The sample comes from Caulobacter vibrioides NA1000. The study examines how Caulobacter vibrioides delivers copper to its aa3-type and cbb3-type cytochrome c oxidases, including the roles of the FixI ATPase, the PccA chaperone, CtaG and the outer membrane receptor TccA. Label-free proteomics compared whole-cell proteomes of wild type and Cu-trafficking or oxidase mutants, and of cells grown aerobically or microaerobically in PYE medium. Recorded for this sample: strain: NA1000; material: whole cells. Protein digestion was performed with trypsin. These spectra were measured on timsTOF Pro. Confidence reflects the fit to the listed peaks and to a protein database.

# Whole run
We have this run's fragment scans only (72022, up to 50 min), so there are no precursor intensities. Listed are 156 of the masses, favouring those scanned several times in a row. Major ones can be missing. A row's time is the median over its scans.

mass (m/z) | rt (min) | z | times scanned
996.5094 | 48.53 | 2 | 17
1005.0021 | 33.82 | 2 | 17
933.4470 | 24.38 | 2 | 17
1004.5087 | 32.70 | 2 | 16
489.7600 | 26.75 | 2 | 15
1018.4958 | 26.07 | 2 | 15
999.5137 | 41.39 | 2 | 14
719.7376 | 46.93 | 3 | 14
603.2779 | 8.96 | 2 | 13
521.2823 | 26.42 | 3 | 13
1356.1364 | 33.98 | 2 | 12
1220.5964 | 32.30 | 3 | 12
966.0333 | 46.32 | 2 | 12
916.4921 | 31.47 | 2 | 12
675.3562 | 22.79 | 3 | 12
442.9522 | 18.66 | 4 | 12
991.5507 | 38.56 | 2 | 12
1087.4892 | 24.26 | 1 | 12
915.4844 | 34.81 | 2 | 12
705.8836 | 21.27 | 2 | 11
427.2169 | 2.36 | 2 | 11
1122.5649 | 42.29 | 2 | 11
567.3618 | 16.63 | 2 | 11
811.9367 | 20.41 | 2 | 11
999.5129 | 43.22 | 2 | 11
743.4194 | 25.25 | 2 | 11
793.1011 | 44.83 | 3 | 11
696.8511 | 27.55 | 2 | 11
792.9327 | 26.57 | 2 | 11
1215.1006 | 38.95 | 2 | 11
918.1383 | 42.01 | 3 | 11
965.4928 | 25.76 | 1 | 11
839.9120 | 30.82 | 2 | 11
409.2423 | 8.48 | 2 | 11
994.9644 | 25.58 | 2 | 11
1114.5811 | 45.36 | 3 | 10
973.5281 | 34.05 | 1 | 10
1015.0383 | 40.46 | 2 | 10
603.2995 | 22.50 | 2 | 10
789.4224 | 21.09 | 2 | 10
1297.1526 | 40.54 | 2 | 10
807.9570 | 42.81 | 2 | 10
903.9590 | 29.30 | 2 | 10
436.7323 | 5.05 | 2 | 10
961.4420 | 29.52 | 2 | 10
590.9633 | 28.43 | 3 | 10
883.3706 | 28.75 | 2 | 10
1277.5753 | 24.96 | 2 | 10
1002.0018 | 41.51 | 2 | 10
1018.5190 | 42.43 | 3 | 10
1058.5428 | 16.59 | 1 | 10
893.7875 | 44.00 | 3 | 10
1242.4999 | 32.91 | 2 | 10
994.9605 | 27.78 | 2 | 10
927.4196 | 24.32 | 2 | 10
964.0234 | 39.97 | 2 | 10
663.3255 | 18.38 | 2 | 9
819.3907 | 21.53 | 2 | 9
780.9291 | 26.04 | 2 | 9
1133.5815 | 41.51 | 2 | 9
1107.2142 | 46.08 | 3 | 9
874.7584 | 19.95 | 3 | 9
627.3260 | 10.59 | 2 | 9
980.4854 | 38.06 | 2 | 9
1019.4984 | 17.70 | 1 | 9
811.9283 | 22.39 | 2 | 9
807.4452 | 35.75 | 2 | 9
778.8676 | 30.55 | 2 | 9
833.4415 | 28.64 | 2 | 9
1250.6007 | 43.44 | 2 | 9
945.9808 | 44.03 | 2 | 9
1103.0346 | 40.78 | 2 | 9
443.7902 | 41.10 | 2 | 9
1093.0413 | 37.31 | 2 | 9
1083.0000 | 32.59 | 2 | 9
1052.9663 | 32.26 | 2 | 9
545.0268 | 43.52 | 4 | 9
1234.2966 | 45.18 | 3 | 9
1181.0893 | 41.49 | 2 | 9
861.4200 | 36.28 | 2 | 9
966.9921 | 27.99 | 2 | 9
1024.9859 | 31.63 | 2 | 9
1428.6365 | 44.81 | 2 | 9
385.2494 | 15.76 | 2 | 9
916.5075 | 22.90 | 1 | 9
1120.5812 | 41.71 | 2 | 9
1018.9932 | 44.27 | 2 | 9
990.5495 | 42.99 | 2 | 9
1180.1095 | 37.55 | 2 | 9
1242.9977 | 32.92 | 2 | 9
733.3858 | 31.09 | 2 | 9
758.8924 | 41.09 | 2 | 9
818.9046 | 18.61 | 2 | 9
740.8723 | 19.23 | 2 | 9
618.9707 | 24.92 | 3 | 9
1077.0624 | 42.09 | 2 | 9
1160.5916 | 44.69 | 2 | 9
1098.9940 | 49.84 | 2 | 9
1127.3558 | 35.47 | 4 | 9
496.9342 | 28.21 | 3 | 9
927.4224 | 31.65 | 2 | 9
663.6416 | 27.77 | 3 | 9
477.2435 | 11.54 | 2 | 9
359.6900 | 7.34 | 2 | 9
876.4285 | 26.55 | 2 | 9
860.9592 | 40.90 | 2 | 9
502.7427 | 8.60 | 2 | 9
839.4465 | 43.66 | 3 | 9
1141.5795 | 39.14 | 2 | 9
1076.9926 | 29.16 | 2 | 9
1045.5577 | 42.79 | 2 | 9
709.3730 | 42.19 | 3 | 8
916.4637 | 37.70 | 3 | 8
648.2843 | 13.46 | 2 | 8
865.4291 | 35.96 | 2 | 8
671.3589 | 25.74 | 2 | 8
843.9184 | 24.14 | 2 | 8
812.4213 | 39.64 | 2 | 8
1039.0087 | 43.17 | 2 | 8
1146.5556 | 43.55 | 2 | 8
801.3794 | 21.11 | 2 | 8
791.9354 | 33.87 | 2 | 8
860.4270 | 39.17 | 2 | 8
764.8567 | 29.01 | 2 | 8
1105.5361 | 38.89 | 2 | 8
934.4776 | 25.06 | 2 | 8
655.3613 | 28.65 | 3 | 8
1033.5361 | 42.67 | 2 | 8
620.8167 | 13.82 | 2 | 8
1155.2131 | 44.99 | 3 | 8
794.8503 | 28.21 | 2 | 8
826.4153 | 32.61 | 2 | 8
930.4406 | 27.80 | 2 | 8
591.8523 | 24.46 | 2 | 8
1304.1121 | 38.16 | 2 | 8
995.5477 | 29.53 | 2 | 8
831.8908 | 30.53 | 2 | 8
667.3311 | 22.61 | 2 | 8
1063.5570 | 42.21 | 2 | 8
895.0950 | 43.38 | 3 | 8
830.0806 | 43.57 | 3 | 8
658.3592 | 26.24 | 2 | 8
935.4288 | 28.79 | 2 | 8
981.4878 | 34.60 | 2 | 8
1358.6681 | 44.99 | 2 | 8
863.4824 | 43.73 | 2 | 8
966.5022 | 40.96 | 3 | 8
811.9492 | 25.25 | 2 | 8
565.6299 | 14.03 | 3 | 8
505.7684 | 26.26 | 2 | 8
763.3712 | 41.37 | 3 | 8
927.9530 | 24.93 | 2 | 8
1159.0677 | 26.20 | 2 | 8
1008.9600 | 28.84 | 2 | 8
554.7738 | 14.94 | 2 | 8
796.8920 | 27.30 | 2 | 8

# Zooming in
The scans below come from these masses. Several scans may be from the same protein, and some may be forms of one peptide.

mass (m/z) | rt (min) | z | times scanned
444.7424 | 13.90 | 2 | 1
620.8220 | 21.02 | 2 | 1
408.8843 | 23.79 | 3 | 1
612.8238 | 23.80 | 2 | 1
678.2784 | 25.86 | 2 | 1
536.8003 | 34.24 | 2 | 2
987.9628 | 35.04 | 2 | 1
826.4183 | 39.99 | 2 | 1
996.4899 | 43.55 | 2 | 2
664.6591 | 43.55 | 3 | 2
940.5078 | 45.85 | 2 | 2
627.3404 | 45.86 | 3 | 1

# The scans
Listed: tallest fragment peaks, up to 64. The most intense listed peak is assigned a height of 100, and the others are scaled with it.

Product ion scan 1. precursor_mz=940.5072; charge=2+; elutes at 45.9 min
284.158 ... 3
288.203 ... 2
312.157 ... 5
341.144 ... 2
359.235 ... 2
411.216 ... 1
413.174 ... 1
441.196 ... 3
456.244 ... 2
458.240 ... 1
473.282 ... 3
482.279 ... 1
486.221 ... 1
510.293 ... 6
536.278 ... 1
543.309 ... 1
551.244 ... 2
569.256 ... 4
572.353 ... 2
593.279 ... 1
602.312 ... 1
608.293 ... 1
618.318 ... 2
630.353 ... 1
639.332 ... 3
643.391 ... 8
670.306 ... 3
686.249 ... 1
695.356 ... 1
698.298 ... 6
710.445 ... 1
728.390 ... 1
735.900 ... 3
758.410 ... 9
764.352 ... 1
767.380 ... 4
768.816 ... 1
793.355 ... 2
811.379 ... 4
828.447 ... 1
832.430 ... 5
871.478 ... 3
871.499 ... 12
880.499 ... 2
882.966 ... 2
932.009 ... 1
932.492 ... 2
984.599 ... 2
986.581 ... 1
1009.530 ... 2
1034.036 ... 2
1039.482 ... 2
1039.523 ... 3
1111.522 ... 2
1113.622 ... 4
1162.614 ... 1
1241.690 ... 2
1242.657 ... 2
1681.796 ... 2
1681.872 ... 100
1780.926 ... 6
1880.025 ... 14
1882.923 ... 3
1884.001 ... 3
Explained peaks: y2 +LR (288.20) | y3 +A (359.24) | y4 +N (473.28) | y5 +V (572.35) | y6 +A (643.39) | y7 +D (758.41) | y8 +I (871.50) | y9 +I (984.60) | y10 +E (1113.62) | y11 +Q (1241.69) | y15 (1681.87) | y16 +V (1780.93) | b4 (411.22) | b5 +V (510.29) | b6 +E (639.33) | b7 +Q (767.38) | b9 +EI (1009.53) | y15-H2O++ (832.43) | precursor-NH3++ (932.01) | internal VPD (312.16) | internal PDVE (441.20) | internal VEQE (486.22) | internal PDVEQ (569.26) | internal PDVEQE (698.30)
ID: VVPDVEQEIIDAVNALR [99%]

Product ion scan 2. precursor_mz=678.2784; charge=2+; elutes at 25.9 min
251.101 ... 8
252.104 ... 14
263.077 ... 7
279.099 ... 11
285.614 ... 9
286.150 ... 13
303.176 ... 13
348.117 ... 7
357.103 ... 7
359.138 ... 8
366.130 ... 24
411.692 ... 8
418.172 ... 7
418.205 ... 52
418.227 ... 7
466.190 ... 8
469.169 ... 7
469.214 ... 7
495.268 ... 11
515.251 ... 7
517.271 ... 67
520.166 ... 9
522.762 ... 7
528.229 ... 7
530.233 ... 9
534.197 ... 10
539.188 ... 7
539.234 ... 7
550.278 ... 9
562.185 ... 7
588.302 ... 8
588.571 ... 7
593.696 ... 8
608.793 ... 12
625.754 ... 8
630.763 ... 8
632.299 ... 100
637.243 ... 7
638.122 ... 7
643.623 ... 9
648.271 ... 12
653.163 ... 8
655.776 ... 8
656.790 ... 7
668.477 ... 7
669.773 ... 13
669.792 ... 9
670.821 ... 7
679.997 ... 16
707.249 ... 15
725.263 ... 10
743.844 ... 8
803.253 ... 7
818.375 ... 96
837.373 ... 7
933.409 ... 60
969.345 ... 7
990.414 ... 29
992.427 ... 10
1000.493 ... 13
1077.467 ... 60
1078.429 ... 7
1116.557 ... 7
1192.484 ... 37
Explained peaks: y2 +QR (303.18) | y3 +D (418.21) | y4 +V (517.27) | y5 +D (632.30) | y6 +W (818.38) | y7 +D (933.41) | y8 +G (990.41) | y9 +S (1077.47) | y9++ (539.23) | y10 +D (1192.48) | b2 +YD (279.10) | b3 +S (366.13) | y2-NH3 (286.15) | y9-H2O++ (530.23) | b3-H2O (348.12) | b5-H2O (520.17) | a2 (251.10) | precursor-NH3++ (669.77)
ID: YDSGDWDVDQR [99%]

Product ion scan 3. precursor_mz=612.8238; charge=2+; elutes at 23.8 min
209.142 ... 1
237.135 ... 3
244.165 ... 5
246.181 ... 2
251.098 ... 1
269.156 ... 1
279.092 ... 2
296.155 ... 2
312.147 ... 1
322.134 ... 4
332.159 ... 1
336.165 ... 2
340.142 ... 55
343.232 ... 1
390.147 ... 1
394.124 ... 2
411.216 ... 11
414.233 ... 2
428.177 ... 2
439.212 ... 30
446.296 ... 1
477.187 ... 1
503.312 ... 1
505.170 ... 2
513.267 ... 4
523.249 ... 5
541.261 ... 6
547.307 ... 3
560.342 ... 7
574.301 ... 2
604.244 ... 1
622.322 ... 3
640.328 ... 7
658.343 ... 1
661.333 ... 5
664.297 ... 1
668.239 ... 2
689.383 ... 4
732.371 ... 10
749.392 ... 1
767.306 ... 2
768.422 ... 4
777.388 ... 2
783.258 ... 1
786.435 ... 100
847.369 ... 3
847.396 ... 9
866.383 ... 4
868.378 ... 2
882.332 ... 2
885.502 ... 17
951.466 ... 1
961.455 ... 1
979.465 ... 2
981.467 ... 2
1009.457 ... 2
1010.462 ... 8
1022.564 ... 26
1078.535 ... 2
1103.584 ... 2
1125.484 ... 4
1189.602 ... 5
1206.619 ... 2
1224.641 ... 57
Explained peaks: y2 +VK (246.18) | y4 +SL (446.30) | y6 +GG (560.34) | y7 +E (689.38) | y8 +P (786.44) | y9 +V (885.50) | y10 +H (1022.56) | y11++ +A (547.31) | b3 +MAH (340.14) | b4 +V (439.21) | b9 (866.38) | b10 +L (979.47) | b11 +V (1078.54) | y8-H2O (768.42) | b3-H2O (322.13) | b10-H2O (961.46) | a3 (312.15) | a4 (411.22) | a10 (951.47) | precursor (1224.64) | internal HV (237.14) | internal PEGGS (428.18) | internal PEGGSL (541.26)
ID: MAHVPEGGSLVK [99%]
Probably mixed in: VDYDASC(+57.02)AVPK, 2+, precursor 612.78. Ions: y2 (244.17) | y3 (343.23) | y5 (574.30) | y6 (661.33) | y7 (732.37) | y8 (847.40) | b8 (882.33) | y9 (1010.46) | y10 (1125.48)

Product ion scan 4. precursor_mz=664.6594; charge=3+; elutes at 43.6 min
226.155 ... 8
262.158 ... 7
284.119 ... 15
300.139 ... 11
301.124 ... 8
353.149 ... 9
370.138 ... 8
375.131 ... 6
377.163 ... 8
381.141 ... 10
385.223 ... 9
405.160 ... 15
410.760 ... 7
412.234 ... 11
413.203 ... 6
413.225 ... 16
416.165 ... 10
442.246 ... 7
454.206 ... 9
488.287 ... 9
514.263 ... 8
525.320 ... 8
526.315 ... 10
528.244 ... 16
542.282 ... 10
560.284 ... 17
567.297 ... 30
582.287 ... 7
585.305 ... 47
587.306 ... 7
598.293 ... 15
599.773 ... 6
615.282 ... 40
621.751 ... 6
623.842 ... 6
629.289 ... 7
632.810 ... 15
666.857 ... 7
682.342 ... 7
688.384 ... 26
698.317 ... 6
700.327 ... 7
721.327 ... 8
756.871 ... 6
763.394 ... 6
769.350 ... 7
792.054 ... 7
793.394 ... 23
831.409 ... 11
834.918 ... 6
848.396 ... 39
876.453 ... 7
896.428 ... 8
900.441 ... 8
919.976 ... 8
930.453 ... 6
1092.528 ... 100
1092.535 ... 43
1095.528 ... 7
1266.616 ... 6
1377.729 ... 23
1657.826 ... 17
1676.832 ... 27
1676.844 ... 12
Explained peaks: y4 (412.23) | y5 +L (525.32) | y6 +Y (688.38) | y7 +C(+57.02) (848.40) | y9 +PF (1092.53) | y10++ +A (582.29) | y11++ +T (632.81) | y15 (1676.83) | y16++ +D (896.43) | b4 (413.20) | b6 +AM (615.28) | b9 +LTA (900.44) | internal PAM (300.14) | internal PFC(+57.02) (405.16) | internal PAML (413.23) | internal PAMLTA (585.31)
ID: LSDPAMLTAPFC(+57.02)YLAGHK [99%]

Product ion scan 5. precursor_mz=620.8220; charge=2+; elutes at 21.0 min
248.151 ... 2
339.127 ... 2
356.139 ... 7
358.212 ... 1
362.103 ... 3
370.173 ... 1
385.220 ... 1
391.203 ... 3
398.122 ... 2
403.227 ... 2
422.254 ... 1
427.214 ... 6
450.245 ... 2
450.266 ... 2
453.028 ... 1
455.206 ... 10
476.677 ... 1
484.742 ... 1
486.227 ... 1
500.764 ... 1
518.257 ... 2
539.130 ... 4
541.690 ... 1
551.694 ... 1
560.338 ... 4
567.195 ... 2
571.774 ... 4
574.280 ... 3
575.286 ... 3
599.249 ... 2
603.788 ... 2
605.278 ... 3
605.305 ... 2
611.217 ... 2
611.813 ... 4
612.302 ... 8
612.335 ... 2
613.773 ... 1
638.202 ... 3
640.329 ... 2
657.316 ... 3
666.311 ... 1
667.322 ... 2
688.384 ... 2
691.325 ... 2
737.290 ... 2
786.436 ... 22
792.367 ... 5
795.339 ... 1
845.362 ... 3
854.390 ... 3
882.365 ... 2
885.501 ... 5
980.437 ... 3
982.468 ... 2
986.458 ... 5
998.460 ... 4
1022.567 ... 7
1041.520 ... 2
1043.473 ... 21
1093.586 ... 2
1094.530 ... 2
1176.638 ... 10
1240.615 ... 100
Compared with scan 3, this peptide measures about 16.00 Da heavier. The peaks in common include that scan's y6, y8, y9 and y10. Moved by the same mass: that scan's b3 to 356.14, b4 to 455.21, b9 to 882.37, b11 to 1094.53.
Explained peaks: y6 (560.34) | y8 +PE (786.44) | y9 +V (885.50) | y10 +H (1022.57) | y11 +A (1093.59) | b3 +M(+15.99)AH (356.14) | b4 +V (455.21) | b8 (795.34) | b9 +S (882.37) | b11 +LV (1094.53) | a4 (427.21) | precursor-H2O++ (611.81) | precursor-NH3++ (612.30)
ID: M(+15.99)AHVPEGGSLVK [99%]

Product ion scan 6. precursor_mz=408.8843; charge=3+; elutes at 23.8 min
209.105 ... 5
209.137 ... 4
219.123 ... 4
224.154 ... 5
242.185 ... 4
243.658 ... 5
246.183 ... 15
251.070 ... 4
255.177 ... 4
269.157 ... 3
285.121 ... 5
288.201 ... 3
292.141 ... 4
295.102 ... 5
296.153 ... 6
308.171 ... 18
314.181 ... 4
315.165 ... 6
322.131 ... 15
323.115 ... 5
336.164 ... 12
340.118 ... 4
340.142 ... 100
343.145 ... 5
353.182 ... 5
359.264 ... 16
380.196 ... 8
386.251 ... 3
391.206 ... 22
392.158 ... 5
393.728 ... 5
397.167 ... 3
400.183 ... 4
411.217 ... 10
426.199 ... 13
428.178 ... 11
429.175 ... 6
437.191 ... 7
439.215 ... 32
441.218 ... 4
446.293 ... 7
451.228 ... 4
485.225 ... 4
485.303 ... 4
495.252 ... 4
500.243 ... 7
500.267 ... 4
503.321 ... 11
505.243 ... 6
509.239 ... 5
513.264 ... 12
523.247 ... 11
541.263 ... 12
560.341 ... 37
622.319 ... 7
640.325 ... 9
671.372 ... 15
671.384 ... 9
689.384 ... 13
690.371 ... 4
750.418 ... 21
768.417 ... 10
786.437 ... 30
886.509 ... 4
Same neutral mass as scan 3, at another charge and at about the same time. Recurring here: scan 3's b3, b4, y2, y4, y6, y7 and y8.
Explained peaks: y2 +VK (246.18) | y3 +L (359.26) | y4 +S (446.29) | y5 +G (503.32) | y6 +G (560.34) | y7 +E (689.38) | y8 +P (786.44) | y8++ (393.73) | b3 +MAH (340.14) | b4 +V (439.22) | y5-H2O (485.30) | y7-H2O (671.37) | y8-H2O (768.42) | b3-H2O (322.13) | a4 (411.22) | internal AH (209.11) | internal AHV (308.17) | internal GGSL (315.17) | internal PEGGS (428.18) | internal PEGGSL (541.26)
ID: MAHVPEGGSLVK [99%]

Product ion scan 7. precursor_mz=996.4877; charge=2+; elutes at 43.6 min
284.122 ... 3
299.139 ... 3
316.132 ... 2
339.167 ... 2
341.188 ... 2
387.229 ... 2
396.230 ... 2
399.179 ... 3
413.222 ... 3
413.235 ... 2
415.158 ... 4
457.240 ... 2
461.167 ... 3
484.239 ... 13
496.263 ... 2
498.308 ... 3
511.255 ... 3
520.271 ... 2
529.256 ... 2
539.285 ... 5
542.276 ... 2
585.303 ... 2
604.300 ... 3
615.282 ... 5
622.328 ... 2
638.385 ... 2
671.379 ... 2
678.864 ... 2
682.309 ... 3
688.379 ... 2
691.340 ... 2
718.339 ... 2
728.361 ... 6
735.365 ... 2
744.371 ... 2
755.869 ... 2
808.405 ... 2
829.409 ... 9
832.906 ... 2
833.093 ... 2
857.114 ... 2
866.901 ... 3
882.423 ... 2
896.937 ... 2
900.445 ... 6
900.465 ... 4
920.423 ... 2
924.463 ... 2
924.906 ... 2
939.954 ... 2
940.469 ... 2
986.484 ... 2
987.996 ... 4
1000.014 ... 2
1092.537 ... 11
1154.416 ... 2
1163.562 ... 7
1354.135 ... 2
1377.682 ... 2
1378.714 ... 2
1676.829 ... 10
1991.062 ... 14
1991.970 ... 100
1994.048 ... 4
The same neutral mass as scan 4, in a different charge state and at about the same time. Recurring here: scan 4's b6, b9, y6, y9 and y15.
Explained peaks: y3 +GHK (341.19) | y6 +YLA (688.38) | y9 +PFC(+57.02) (1092.54) | y10 +A (1163.56) | y12 +LT (1377.68) | y15 +PAM (1676.83) | y17++ +SD (939.95) | b5 (484.24) | b6 +M (615.28) | b7 +L (728.36) | b8 +T (829.41) | b9 +A (900.45) | b9-H2O (882.42) | precursor-NH3++ (988.00) | precursor (1991.97) | internal DPA (284.12) | internal PAML (413.22) | internal PAMLTA (585.30)
ID: LSDPAMLTAPFC(+57.02)YLAGHK [99%]

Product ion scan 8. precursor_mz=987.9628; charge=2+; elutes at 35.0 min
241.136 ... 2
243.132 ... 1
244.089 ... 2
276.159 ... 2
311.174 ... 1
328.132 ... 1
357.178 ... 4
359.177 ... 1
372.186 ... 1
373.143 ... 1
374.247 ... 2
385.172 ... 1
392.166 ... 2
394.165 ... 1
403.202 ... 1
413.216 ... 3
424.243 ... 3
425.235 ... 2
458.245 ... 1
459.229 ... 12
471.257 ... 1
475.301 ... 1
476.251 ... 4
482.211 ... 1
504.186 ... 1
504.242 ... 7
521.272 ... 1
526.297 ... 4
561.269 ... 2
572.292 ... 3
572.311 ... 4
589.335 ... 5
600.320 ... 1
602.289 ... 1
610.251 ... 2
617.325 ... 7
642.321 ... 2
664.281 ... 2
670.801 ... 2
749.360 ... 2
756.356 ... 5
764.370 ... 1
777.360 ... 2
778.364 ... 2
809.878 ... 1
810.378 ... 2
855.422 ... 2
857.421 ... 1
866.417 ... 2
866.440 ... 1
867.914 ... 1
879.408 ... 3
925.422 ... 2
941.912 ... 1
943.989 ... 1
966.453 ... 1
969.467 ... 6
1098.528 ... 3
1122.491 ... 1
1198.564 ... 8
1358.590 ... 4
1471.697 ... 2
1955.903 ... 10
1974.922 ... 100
Explained peaks: y2 +EK (276.16) | y3 +H (413.22) | y4 +L (526.30) | y6 +DD (756.36) | y7 +V (855.42) | y8 +N (969.47) | y10 +TQ (1198.56) | y11 +C(+57.02) (1358.59) | y12 +L (1471.70) | y13++ +F (809.88) | y14++ +L (866.42) | b3 +GGE (244.09) | b4 +L (357.18) | b5 +F (504.24) | b6 +L (617.33) | b7 +C(+57.02) (777.36) | y11-H2O++ (670.80) | y14-H2O++ (857.42) | a5 (476.25) | a6 (589.34) | a7 (749.36) | precursor (1974.92) | internal C(+57.02)TQN (504.19)
ID: GGELFLC(+57.02)TQNVDDLHEK [99%]

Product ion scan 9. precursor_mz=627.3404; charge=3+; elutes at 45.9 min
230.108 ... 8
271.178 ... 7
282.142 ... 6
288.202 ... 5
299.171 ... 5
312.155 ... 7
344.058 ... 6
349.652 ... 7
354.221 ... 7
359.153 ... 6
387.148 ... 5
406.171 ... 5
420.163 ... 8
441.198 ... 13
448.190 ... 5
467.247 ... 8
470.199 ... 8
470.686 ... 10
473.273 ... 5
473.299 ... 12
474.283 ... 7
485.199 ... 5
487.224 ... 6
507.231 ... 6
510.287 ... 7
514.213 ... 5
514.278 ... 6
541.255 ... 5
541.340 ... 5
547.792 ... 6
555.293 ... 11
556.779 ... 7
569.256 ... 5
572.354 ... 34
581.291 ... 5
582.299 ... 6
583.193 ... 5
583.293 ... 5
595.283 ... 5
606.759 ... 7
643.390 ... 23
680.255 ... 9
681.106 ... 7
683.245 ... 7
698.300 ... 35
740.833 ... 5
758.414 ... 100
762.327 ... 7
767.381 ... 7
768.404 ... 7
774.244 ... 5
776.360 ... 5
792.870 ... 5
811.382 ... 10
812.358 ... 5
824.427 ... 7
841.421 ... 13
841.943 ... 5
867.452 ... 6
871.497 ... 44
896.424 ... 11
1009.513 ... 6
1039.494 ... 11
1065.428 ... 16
Same neutral mass as scan 1, in a different charge state and at about the same time. The peaks in common include that scan's b5, b7, b9, y2, y5, y6, y7 and y8.
Explained peaks: y2 +LR (288.20) | y5 +VNA (572.35) | y6 +A (643.39) | y7 +D (758.41) | y8 +I (871.50) | b5 (510.29) | b7 +EQ (767.38) | b8 +E (896.42) | b9 +I (1009.51) | y2-NH3 (271.18) | internal NAL (299.17) | internal VPD (312.16) | internal EQE (387.15) | internal PDVE (441.20) | internal PDVEQ (569.26) | internal PDVEQE (698.30)
ID: VVPDVEQEIIDAVNALR [99%]

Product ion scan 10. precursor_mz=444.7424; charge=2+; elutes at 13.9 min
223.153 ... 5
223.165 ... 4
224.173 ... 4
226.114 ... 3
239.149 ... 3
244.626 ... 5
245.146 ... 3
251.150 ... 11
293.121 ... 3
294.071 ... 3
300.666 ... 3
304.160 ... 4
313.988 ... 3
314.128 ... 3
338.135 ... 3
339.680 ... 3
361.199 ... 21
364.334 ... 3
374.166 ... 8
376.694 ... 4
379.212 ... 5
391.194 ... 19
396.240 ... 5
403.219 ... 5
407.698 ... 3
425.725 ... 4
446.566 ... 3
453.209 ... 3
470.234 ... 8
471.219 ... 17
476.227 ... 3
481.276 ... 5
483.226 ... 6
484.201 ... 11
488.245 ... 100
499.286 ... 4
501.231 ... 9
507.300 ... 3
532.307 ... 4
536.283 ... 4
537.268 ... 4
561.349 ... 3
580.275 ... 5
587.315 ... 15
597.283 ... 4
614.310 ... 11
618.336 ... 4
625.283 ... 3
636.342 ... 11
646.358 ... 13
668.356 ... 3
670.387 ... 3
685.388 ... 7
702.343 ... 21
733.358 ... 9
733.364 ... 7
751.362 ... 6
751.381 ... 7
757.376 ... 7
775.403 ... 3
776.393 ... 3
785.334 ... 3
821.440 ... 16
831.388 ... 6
Explained peaks: no ion series assigned
ID: unidentified

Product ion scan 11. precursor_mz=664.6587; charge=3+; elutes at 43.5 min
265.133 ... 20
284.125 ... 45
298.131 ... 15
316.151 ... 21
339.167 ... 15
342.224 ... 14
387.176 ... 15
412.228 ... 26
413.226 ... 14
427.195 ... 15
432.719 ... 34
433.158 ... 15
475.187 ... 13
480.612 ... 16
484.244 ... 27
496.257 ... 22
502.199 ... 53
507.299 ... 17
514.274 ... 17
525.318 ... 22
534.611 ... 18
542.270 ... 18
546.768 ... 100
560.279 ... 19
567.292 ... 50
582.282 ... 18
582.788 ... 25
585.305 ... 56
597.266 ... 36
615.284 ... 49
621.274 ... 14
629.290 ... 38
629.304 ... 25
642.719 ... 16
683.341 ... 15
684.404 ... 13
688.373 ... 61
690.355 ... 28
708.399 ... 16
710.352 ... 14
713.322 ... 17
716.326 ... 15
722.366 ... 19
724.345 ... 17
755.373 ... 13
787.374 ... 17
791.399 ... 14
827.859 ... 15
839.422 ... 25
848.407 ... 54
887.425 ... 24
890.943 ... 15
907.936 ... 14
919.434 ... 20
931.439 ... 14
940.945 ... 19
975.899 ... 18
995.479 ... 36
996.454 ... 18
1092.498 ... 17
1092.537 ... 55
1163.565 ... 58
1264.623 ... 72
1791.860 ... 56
The same precursor as scan 4 and at about the same time. The peaks in common include that scan's b6, y4, y5, y6, y7, y9 and y10++.
Explained peaks: y4 (412.23) | y5 +L (525.32) | y6 +Y (688.37) | y7 +C(+57.02) (848.41) | y8 +F (995.48) | y9 +P (1092.54) | y9++ (546.77) | y10 +A (1163.57) | y10++ (582.28) | y11 +T (1264.62) | y16 (1791.86) | b3 +LSD (316.15) | b5 +PA (484.24) | b6 +M (615.28) | y16-H2O++ (887.43) | y17-NH3++ (931.44) | b6-H2O (597.27) | b7-H2O (710.35) | internal DPA (284.13) | internal PAML (413.23) | internal PAMLT (514.27) | internal PAMLTA (585.31) | y10++ isotope (582.79)
ID: LSDPAMLTAPFC(+57.02)YLAGHK [99%]

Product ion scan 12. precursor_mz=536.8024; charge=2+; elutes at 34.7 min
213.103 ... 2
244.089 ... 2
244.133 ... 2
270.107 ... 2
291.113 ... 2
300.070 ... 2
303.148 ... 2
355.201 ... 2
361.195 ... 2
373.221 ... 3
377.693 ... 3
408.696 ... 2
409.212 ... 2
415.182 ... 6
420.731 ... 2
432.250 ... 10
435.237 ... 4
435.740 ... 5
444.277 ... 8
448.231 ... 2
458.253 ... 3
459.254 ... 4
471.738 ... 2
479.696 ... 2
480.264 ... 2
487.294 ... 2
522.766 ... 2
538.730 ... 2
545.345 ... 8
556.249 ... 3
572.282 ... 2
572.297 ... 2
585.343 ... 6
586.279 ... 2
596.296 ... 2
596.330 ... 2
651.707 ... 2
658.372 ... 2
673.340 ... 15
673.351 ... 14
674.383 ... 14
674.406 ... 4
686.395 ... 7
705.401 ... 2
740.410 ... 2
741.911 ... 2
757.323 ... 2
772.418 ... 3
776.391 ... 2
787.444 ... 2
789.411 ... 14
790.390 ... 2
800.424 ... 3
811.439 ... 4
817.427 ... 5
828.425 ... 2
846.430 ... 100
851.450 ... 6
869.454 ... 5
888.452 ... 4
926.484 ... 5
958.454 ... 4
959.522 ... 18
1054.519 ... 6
Explained peaks: y4 (432.25) | y5 +I (545.35) | y6 +E (674.38) | y7 +D (789.41) | y8 +G (846.43) | y9 +I (959.52) | y9++ (480.26) | y8-H2O (828.43) | internal IGDE (415.18)
ID: IIGDEILSGR [99%]

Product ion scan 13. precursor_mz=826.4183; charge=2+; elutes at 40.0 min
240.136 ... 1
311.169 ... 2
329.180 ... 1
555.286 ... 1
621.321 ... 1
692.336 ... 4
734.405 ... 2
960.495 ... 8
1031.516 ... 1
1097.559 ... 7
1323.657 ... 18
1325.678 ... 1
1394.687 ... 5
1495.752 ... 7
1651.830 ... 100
Explained peaks: y5 (621.32) | y6 +I (734.41) | y8 +PE (960.50) | y9 +H (1097.56) | y11 +PE (1323.66) | y12 +A (1394.69) | y13 +T (1495.75) | b4 (329.18) | b7 +PEH (692.34) | b10 +PEI (1031.52) | b3-H2O (240.14) | b4-H2O (311.17) | precursor (1651.83)
ID: GVTAPEHPEIMAMLR [99%]

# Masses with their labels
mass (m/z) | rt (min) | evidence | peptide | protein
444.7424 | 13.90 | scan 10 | unassigned | -
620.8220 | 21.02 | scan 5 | M(+15.99)AHVPEGGSLVK | Competence/damage-inducible protein CinA (A0A0H3CBF9)
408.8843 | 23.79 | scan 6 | MAHVPEGGSLVK | Competence/damage-inducible protein CinA (A0A0H3CBF9)
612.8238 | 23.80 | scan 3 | MAHVPEGGSLVK | Competence/damage-inducible protein CinA (A0A0H3CBF9)
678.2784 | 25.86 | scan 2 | YDSGDWDVDQR | DUF4159 domain-containing protein (A0A0H3CBS4)
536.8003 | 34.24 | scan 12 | IIGDEILSGR | Competence/damage-inducible protein CinA (A0A0H3CBF9)
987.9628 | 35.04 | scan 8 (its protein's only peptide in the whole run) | GGELFLC(+57.02)TQNVDDLHEK | cobB (rests on one peptide)
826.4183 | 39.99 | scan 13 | GVTAPEHPEIMAMLR | Competence/damage-inducible protein CinA (A0A0H3CBF9)
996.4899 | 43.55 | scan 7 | LSDPAMLTAPFC(+57.02)YLAGHK | DUF4159 domain-containing protein (A0A0H3CBS4)
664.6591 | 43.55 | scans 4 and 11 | LSDPAMLTAPFC(+57.02)YLAGHK | DUF4159 domain-containing protein (A0A0H3CBS4)
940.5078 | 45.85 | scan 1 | VVPDVEQEIIDAVNALR | Competence/damage-inducible protein CinA (A0A0H3CBF9)
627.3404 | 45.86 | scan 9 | VVPDVEQEIIDAVNALR | Competence/damage-inducible protein CinA (A0A0H3CBF9)

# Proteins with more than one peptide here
- Scans 1, 3, 5, 6, 9, 12 and 13: 4 peptides of Competence/damage-inducible protein CinA (CCNA_02756, A0A0H3CBF9). These scans cover residues 11-20, 45-61, 90-104 and 117-128 of its 252 residues.
- Scans 2, 4, 7 and 11: 2 peptides of DUF4159 domain-containing protein (CCNA_02916, A0A0H3CBS4). These scans cover residues 46-56 and 82-99 of its 239 residues.